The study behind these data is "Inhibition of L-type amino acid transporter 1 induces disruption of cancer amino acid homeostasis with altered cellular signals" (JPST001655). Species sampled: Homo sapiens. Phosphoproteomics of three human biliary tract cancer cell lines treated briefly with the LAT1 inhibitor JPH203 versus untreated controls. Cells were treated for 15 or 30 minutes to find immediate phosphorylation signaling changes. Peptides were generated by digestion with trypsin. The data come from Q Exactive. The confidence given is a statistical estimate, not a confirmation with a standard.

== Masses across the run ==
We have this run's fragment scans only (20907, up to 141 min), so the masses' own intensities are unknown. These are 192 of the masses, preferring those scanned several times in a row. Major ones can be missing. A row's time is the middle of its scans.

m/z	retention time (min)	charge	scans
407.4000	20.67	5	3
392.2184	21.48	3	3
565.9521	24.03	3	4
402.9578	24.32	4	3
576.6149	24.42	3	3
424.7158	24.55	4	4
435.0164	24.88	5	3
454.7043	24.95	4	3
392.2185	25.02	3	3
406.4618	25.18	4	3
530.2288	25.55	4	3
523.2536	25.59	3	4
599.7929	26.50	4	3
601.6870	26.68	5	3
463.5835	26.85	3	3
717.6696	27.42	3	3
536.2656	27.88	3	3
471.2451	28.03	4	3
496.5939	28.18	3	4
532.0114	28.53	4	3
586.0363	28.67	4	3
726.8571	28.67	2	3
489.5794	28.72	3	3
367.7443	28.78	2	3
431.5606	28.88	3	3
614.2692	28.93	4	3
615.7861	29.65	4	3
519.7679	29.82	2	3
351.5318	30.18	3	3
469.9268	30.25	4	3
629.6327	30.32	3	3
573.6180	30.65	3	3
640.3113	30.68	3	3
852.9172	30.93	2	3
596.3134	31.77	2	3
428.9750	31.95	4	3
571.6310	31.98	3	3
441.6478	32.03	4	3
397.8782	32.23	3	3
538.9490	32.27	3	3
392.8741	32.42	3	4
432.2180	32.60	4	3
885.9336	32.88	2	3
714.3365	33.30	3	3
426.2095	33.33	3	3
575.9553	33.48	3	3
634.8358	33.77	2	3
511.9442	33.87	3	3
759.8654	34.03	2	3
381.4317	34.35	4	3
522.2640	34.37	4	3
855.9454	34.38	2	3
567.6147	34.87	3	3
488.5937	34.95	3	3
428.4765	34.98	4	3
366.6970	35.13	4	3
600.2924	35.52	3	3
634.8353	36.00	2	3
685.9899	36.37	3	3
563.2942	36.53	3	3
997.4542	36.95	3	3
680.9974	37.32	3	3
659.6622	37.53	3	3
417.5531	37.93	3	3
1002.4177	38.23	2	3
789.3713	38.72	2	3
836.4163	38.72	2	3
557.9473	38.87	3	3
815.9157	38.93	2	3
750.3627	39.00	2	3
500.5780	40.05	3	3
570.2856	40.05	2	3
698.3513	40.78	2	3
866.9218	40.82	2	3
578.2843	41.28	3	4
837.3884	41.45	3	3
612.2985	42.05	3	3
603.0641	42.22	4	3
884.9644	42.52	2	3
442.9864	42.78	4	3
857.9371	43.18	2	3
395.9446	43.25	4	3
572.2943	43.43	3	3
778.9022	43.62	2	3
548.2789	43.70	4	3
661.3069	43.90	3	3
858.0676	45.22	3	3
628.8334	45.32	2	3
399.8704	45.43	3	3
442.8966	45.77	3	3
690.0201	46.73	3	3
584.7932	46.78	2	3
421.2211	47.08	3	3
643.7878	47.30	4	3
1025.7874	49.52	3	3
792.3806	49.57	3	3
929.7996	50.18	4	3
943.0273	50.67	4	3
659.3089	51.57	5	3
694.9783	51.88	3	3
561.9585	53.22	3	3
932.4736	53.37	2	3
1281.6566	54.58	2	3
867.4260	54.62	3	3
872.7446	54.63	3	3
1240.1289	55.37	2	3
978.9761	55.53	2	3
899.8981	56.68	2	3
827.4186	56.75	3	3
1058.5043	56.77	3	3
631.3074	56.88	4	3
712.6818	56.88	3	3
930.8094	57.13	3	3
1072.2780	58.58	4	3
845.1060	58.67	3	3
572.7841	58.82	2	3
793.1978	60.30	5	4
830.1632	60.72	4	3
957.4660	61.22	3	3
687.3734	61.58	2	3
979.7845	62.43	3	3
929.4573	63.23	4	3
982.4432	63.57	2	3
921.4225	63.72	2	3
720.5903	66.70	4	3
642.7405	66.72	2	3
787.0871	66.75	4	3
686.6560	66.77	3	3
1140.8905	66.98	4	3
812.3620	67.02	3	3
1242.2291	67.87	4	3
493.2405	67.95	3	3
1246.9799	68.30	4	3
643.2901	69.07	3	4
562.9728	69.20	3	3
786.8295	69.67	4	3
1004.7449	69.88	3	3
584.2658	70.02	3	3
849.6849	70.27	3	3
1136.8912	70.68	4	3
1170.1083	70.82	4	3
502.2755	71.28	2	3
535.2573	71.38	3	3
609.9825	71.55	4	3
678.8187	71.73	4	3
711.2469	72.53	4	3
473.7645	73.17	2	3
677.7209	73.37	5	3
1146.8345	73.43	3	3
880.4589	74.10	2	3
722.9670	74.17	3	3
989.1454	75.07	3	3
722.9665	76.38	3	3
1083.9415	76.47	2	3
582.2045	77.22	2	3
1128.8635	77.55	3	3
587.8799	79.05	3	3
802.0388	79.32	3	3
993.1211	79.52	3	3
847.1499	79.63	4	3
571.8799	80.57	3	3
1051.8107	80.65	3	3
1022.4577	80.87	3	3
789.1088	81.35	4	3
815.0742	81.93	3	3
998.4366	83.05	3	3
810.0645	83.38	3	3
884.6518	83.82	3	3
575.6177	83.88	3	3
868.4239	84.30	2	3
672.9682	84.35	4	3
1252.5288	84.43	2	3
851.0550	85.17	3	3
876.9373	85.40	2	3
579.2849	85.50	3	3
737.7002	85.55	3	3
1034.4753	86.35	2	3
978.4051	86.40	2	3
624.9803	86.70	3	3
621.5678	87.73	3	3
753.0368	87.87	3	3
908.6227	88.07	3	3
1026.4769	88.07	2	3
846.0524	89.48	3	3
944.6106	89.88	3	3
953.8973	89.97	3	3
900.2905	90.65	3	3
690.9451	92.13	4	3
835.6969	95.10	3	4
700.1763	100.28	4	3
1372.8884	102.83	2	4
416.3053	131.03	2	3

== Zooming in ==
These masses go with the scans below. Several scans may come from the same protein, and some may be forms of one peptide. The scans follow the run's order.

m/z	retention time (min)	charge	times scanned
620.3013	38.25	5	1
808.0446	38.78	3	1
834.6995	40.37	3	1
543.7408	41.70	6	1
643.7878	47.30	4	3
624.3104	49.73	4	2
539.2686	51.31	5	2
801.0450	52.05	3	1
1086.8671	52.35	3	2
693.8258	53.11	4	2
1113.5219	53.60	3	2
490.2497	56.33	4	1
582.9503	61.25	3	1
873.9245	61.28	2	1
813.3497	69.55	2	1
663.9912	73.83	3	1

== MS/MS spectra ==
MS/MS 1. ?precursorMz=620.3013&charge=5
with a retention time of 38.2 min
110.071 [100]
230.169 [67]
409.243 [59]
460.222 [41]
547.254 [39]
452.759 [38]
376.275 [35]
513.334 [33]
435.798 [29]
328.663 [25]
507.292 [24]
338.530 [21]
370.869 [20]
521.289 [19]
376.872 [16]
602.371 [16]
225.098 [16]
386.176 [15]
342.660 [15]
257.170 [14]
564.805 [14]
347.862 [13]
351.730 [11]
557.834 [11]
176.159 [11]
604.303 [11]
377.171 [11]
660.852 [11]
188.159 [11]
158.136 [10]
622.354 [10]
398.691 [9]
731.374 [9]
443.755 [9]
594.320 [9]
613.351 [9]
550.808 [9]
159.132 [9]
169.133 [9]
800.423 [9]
Hits:
- (tmt)-K(tmt)DDSHSAEDS(ph)EDEK(tmt)EDHK(tmt), 0.95
Explained peaks:
110.07: Imm-H
225.10: internal SH
230.17: intact tag
257.17: y2++
347.86: b5+++
351.73: b2++
376.28: y1
376.87: b6+++
409.24: b3++
443.76: b4-H2O++
452.76: b4++
513.33: y2
521.29: b5++
557.83: y5++
564.81: b6++
613.35: y6-H2O++
622.35: y6++
731.37: internal EDEK(tmt)

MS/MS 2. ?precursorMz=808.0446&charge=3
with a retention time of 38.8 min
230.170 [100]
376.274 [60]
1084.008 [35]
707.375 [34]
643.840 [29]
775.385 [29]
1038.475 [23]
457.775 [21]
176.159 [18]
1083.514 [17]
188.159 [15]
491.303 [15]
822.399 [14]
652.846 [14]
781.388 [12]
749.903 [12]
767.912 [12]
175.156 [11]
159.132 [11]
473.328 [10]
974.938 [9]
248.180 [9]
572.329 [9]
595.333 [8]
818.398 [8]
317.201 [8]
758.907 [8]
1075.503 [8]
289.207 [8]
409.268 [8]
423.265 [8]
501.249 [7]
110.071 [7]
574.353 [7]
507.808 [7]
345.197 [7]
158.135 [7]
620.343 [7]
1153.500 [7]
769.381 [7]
Hits:
- (tmt)-SGK(tmt)NS(ph)QEDSEDSEDK(tmt), 0.98
Explained peaks:
230.17: intact tag
289.21: a1
317.20: b1
376.27: y1
423.27: b4++
457.78: b5-H3PO4++
491.30: y2
620.34: y3
643.84: b8-H3PO4++
707.38: y4
775.39: precursor-H3PO4+++
822.40: y5
974.94: b14-H3PO4++
1038.48: y7
1153.50: y8

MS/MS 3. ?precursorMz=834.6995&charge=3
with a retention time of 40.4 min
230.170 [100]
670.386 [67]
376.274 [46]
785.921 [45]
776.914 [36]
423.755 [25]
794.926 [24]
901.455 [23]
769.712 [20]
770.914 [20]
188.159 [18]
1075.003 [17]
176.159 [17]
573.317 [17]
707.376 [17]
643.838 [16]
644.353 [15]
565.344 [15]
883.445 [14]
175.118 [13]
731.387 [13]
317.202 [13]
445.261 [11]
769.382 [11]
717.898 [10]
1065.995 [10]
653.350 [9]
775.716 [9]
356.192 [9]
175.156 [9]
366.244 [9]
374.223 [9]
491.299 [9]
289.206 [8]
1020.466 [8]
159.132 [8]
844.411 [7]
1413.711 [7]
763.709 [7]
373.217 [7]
Compared with scan 2, the neutral mass is about 79.96 Da heavier. Recurring here: that scan's b1, y1, y2 and y4.
Hits:
- (tmt)-SGK(tmt)NS(ph)QEDS(ph)EDSEDK(tmt), 0.98
Explained peaks:
230.17: intact tag
289.21: a1
317.20: b1
366.24: b3++
374.22: b2
376.27: y1
491.30: y2
643.84: b8-H3PO4++
707.38: y4
1020.47: y7-H3PO4

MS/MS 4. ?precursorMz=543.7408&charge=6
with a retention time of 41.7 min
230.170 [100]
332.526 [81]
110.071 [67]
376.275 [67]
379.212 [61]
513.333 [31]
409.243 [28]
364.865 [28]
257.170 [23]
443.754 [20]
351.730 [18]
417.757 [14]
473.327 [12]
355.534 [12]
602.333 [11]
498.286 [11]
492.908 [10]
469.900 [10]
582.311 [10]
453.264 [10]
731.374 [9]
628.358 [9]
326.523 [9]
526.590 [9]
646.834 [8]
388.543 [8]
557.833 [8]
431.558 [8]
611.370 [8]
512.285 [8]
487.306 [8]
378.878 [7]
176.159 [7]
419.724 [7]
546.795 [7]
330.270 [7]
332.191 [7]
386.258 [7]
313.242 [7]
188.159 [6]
Relative to scan 1, this peptide measures about 159.93 Da heavier. Recurring here: scan 1's b2++, b3++, y1, y2, y2++ and y5++.
Hits:
- (tmt)-K(tmt)DDS(ph)HS(ph)AEDS(ph)EDEK(tmt)EDHK(tmt), 0.98
Explained peaks:
110.07: Imm-H
230.17: intact tag
257.17: y2++
351.73: b2++
376.28: y1
409.24: b3++
443.75: b4-H3PO4++
487.31: internal EK(tmt)
512.29: b5-H3PO4++
513.33: y2
557.83: y5++
602.33: internal DEK(tmt)
628.36: y3
731.37: internal EDEK(tmt)

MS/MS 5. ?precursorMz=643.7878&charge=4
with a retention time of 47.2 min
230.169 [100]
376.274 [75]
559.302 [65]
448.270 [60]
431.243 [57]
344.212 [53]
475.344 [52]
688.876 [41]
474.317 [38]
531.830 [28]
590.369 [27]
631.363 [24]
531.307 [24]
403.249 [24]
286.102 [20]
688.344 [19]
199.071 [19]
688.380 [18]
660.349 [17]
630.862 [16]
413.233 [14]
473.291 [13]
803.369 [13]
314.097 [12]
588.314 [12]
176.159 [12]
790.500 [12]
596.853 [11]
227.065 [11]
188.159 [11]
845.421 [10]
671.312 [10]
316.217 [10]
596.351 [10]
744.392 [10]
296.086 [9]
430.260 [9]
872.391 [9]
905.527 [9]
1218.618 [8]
Hits:
- (tmt)-NSQEDS(ph)EDS(ph)EDK(tmt)DVK(tmt), 0.99
Explained peaks:
230.17: intact tag
316.22: a1
344.21: b1
376.27: y1
403.25: a2
413.23: b2-H2O
431.24: b2
473.29: internal DK(tmt)
474.32: y4++
475.34: y2
531.31: a3
531.83: y5++
559.30: b3
588.31: internal DK(tmt)D
590.37: y3
596.35: y6++
596.85: y6++ iso1
630.86: y7-H3PO4++
631.36: y7-H3PO4++ iso1
660.35: a4
671.31: b4-NH3
688.34: b4
688.38: y8-H3PO4++
803.37: b5
872.39: b6-H3PO4

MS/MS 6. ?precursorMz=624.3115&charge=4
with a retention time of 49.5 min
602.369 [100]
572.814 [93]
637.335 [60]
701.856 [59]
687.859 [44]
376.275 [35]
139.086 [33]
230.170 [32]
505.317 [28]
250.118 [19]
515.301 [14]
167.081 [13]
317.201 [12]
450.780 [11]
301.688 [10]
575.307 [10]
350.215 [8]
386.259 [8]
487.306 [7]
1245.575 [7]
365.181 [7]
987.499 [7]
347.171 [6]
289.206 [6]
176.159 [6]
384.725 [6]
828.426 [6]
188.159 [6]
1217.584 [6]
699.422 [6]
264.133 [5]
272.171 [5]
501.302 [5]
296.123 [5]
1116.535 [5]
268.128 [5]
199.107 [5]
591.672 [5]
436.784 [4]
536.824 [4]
Hits:
- (tmt)-SPK(tmt)EEDEEPES(ph)PPEK(tmt), 0.99
Explained peaks:
230.17: intact tag
289.21: a1
301.69: y3++
317.20: b1
350.22: y4++
376.28: y1
384.73: y5-H3PO4++
386.26: b3++
450.78: b4++
487.31: y2-H2O
505.32: y2
515.30: b5++
572.81: b6++
602.37: y3
637.34: b7++
699.42: y4
701.86: b8++
828.43: internal PK(tmt)EED

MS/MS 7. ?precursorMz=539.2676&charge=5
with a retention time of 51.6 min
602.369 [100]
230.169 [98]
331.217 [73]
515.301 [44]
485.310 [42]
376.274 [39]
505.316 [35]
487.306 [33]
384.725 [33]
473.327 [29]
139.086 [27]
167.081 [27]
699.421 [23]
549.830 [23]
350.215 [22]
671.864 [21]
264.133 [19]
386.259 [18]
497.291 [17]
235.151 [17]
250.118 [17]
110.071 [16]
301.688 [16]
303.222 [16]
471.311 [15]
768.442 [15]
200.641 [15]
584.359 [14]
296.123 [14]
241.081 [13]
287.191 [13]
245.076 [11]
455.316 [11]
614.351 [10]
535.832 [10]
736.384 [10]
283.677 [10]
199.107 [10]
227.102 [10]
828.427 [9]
Compared with scan 6, this peptide measures about 198.08 Da heavier. The peaks in common include scan 6's y1, y2, y3, y3++, y4 and y4++. Shifted by that mass, divided by the ion's charge: that scan's b3++ to 485.31 (b5++ here), b4++ to 549.83 (b6++ here), b5++ to 614.35 (b7++ here), b6++ to 671.86 (b8++ here), b7++ to 736.38 (b9++ here).
Hits:
- (tmt)-TPSPK(tmt)EEDEEPES(ph)PPEK(tmt), 0.99
Explained peaks:
199.11: internal EP-CO
227.10: internal EP
230.17: intact tag
245.08: internal ED
301.69: y3++
303.22: a1
331.22: b1
350.22: y4++
376.27: y1
384.73: y5-H3PO4++
455.32: internal PK(tmt)
485.31: b5++
487.31: a3
497.29: b3-H2O
505.32: y2
515.30: b3
549.83: b6++
584.36: y3-H2O
602.37: y3
614.35: b7++
671.86: b8++
699.42: y4
736.38: b9++
768.44: y5-H3PO4
828.43: internal PK(tmt)EED

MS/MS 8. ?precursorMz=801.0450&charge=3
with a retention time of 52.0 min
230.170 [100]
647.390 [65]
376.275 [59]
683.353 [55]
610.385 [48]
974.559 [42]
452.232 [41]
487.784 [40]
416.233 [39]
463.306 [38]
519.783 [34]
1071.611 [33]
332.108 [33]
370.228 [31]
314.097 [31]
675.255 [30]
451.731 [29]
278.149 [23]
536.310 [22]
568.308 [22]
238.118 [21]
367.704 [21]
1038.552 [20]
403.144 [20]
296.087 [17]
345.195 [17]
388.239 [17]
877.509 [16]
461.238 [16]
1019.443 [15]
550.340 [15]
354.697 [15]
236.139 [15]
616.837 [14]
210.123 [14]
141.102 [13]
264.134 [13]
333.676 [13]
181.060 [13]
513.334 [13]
Hits:
- (ac)-SSDASQGVITT(ph)PPPPSM(ox)PHK(tmt), 0.70
- (ac)-SSDASQGVIT(ph)TPPPPSM(ox)PHK(tmt), 0.15
The doubt is over which residue is modified.
Explained peaks, assuming the first:
230.17: intact tag
314.10: b3-H2O
332.11: b3
376.28: y1
403.14: b4
487.78: y7-CH4SO++
513.33: y2
519.78: y7++
536.31: y8-CH4SO++
568.31: y8++
610.39: y3
616.84: y9++
675.26: b7
877.51: y6-CH4SO
974.56: y7-CH4SO
1038.55: y7
1071.61: y8-CH4SO

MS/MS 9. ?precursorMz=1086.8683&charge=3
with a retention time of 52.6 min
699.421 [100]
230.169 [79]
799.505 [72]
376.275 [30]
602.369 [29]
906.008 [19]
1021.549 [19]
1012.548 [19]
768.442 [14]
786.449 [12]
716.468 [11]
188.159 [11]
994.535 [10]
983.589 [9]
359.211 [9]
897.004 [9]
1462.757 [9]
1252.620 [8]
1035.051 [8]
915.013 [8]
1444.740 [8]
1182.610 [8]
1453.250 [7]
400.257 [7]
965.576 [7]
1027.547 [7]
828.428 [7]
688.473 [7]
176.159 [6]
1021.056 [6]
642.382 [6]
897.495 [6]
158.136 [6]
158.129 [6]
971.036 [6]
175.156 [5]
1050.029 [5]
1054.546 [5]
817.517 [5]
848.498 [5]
Relative to scan 7, this peptide measures about 566.28 Da heavier. Recurring here: that scan's y1, y3 and y4. Moved by the same mass, divided by the ion's charge: that scan's b5++ to 768.44 (b7++ here).
Hits:
- (tmt)-EK(tmt)TPS(ph)PK(tmt)EEDEEPES(ph)PPEK(tmt), 0.98
Explained peaks:
230.17: intact tag
359.21: b1
376.28: y1
400.26: b3-H2O++
602.37: y3
688.47: a2
699.42: y4
716.47: b2
768.44: b7++
799.51: b3-H2O
817.52: b3
828.43: internal PK(tmt)EED
848.50: b9-H3PO4++
906.01: b10-H3PO4++
983.59: b5-H3PO4
994.54: y7-H3PO4
1035.05: b12-H3PO4++
1252.62: y9-H3PO4

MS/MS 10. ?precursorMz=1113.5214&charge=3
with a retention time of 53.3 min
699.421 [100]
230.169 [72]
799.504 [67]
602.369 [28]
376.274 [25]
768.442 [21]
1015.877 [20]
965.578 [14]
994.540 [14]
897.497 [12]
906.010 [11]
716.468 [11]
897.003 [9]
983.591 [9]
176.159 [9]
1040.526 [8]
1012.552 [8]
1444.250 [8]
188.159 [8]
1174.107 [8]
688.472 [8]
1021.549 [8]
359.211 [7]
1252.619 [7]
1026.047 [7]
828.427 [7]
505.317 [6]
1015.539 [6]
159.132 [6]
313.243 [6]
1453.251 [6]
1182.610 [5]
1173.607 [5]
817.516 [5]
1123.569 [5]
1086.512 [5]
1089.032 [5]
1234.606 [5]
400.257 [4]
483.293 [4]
Hits: unassigned

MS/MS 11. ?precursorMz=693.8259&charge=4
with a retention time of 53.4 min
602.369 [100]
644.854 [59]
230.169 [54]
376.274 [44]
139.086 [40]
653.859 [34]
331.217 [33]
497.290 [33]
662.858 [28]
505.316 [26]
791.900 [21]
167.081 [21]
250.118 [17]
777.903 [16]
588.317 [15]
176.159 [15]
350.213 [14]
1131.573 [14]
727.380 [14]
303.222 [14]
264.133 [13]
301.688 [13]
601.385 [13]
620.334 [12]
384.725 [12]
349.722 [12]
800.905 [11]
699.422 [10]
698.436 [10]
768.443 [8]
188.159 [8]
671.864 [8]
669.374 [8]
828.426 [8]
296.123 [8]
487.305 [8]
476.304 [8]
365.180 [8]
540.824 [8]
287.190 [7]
Relative to scan 7, the neutral mass is about 79.97 Da heavier. The peaks in common include scan 7's b1, y1, y2, y3, y3++, y4 and y4++.
Hits:
- (tmt)-TPS(ph)PK(tmt)EEDEEPES(ph)PPEK(tmt), 0.98
Explained peaks:
230.17: intact tag
301.69: y3++
303.22: a1
331.22: b1
350.21: y4++
376.27: y1
384.73: y5-H3PO4++
476.30: b5-H3PO4++
487.31: y2-H2O
497.29: b3-H3PO4
505.32: y2
540.82: b6-H3PO4++
602.37: y3
662.86: b8-H3PO4++
699.42: y4
727.38: b9-H3PO4++
768.44: y5-H3PO4
791.90: b10-H3PO4++
828.43: internal PK(tmt)EED

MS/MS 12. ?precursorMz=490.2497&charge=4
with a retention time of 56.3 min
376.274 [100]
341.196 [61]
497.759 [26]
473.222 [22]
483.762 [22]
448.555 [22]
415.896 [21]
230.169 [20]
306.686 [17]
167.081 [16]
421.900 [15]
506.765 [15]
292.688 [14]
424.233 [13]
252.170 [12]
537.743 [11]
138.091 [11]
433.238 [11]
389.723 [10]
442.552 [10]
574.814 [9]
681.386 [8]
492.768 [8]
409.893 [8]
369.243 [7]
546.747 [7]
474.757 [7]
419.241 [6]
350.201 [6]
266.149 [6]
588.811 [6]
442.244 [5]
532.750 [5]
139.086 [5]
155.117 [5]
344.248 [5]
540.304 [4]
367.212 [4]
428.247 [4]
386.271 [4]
Hits:
- (tmt)-RPES(ph)PSEIS(ph)PIK(tmt), 0.95
Explained peaks:
230.17: intact tag
306.69: b3++
341.20: b4-H3PO4++
376.27: y1
386.27: b1
389.72: b5-H3PO4++
433.24: b6-H3PO4++
473.22: b6-H2O++
497.76: b7-H3PO4++
537.74: b7-H2O++
546.75: b7++
681.39: b4-H3PO4

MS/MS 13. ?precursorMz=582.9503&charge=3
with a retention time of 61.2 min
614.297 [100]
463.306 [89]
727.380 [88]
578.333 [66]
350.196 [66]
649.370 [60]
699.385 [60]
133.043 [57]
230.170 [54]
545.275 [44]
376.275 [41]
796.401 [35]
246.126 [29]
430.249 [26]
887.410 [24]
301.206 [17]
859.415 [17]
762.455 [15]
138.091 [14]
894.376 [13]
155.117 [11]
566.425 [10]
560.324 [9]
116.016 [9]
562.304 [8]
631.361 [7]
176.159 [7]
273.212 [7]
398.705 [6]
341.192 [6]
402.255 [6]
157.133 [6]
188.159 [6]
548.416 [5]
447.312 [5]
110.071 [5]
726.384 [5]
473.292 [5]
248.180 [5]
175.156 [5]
Hits:
- (tmt)-AEDS(ph)IC(cam)LADSK(tmt), 0.99
Explained peaks:
133.04: Imm-C(cam)
230.17: intact tag
273.21: a1
301.21: b1
376.28: y1
402.26: a2
430.25: b2
463.31: y2
545.28: b3
560.32: y3-H2O
578.33: y3
614.30: b4-H3PO4
631.36: y4-H2O
649.37: y4
727.38: b5-H3PO4
762.46: y5
887.41: b6-H3PO4

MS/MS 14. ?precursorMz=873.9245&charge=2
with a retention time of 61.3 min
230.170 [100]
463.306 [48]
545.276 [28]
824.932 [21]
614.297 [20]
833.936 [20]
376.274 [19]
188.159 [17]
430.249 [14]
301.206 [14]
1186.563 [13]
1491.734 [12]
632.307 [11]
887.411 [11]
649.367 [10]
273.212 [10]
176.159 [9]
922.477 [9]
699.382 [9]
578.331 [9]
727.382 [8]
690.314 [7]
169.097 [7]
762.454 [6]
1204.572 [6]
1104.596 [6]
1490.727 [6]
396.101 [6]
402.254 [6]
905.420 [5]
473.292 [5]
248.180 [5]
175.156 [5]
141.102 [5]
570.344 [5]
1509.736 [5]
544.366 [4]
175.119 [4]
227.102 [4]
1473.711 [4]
Same neutral mass as scan 13, at another charge and at about the same time. The peaks in common include scan 13's b1, b2, b3, y1, y2, y3, y4 and y5.
Hits:
- (tmt)-AEDS(ph)IC(cam)LADSK(tmt), 0.99
Explained peaks:
230.17: intact tag
273.21: a1
301.21: b1
376.27: y1
402.25: a2
430.25: b2
463.31: y2
545.28: b3
578.33: y3
614.30: b4-H3PO4
649.37: y4
727.38: b5-H3PO4
762.45: y5
824.93: precursor-H3PO4++
887.41: b6-H3PO4
922.48: y6
1104.60: y8-H3PO4
1186.56: b9-H3PO4

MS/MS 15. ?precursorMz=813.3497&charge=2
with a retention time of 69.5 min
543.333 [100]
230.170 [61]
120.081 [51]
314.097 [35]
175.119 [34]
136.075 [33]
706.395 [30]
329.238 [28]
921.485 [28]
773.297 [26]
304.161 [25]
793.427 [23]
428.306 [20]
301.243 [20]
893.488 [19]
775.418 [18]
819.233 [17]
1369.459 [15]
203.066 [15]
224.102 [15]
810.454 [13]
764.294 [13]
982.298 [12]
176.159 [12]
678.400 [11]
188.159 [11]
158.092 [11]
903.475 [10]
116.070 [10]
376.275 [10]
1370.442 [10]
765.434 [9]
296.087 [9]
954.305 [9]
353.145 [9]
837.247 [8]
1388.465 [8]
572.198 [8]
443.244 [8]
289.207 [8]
Hits:
- (tmt)-VVDYSQFQES(ph)D, 0.99
Explained peaks:
120.08: Imm-F
136.08: Imm-Y
203.07: y2-H3PO4
230.17: intact tag
301.24: a1
329.24: b1
428.31: b2
543.33: b3
678.40: a4
706.40: b4
765.43: a5
775.42: b5-H2O
793.43: b5
893.49: a6
903.48: b6-H2O
921.49: b6

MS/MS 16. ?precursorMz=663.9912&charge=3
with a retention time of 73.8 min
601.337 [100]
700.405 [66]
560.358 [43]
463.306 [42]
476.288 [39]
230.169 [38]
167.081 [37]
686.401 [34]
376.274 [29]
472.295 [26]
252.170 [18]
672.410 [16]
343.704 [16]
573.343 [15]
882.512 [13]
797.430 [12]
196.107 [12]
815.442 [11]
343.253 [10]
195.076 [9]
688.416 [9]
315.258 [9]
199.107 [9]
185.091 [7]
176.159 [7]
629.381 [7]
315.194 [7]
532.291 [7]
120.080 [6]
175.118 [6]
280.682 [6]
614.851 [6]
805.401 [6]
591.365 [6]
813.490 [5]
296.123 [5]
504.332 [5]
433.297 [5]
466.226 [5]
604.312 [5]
Hits:
- (tmt)-IEEVLS(ph)PEGS(ph)PSK(tmt), 0.99
Explained peaks:
167.08: internal PS-H2O
185.09: internal PS
230.17: intact tag
280.68: y3++
315.19: y4-H3PO4++
315.26: a1
343.25: b1
343.70: y5-H3PO4++
376.27: y1
463.31: y2
472.30: b2
560.36: y3
573.34: a3
601.34: b3
629.38: y4-H3PO4
672.41: a4
686.40: y5-H3PO4
700.41: b4
813.49: b5
815.44: y6-H3PO4
882.51: b6-H3PO4

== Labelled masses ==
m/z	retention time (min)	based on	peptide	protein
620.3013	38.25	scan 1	(tmt)-K(tmt)DDSHSAEDS(ph)EDEK(tmt)EDHK(tmt)	NUCKS1
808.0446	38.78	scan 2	(tmt)-SGK(tmt)NS(ph)QEDSEDSEDK(tmt)	NUCKS1
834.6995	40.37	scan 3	(tmt)-SGK(tmt)NS(ph)QEDS(ph)EDSEDK(tmt)	NUCKS1
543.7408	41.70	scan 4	(tmt)-K(tmt)DDS(ph)HS(ph)AEDS(ph)EDEK(tmt)EDHK(tmt)	NUCKS1
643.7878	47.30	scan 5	(tmt)-NSQEDS(ph)EDS(ph)EDK(tmt)DVK(tmt)	NUCKS1
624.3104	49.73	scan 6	(tmt)-SPK(tmt)EEDEEPES(ph)PPEK(tmt)	NUCKS1
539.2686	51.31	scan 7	(tmt)-TPSPK(tmt)EEDEEPES(ph)PPEK(tmt)	NUCKS1
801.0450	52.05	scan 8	(ac)-SSDASQGVITT(ph)PPPPSM(ox)PHK(tmt) (site uncertain)	ADD3
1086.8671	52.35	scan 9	(tmt)-EK(tmt)TPS(ph)PK(tmt)EEDEEPES(ph)PPEK(tmt)	NUCKS1
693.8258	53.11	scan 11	(tmt)-TPS(ph)PK(tmt)EEDEEPES(ph)PPEK(tmt)	NUCKS1
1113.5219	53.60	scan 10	unassigned	-
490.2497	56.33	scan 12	(tmt)-RPES(ph)PSEIS(ph)PIK(tmt)	WAPL
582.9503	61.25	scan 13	(tmt)-AEDS(ph)IC(cam)LADSK(tmt)	WAPL
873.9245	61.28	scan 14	(tmt)-AEDS(ph)IC(cam)LADSK(tmt)	WAPL
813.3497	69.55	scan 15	(tmt)-VVDYSQFQES(ph)D	NUCKS1
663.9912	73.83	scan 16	(tmt)-IEEVLS(ph)PEGS(ph)PSK(tmt)	ADD3

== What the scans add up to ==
- Scans 1, 2, 3, 4, 5, 6, 7, 9, 11 and 15: 7 peptides of Nuclear ubiquitous casein and cyclin-dependent kinase substrate 1 (NUCKS1, Q9H1E3). These scans cover residues 10-20, 50-67, 70-87 and 200-218 of its 243 residues.
- Scans 8 and 16: 2 peptides of Gamma-adducin (ADD3, Q9UEY8). These scans cover residues 2-21 and 668-680 of its 706 residues.
- Scans 12, 13 and 14: 2 peptides of Wings apart-like protein homolog (WAPL, Q7Z5K2). These scans cover residues 218-229 and 901-911 of its 1190 residues.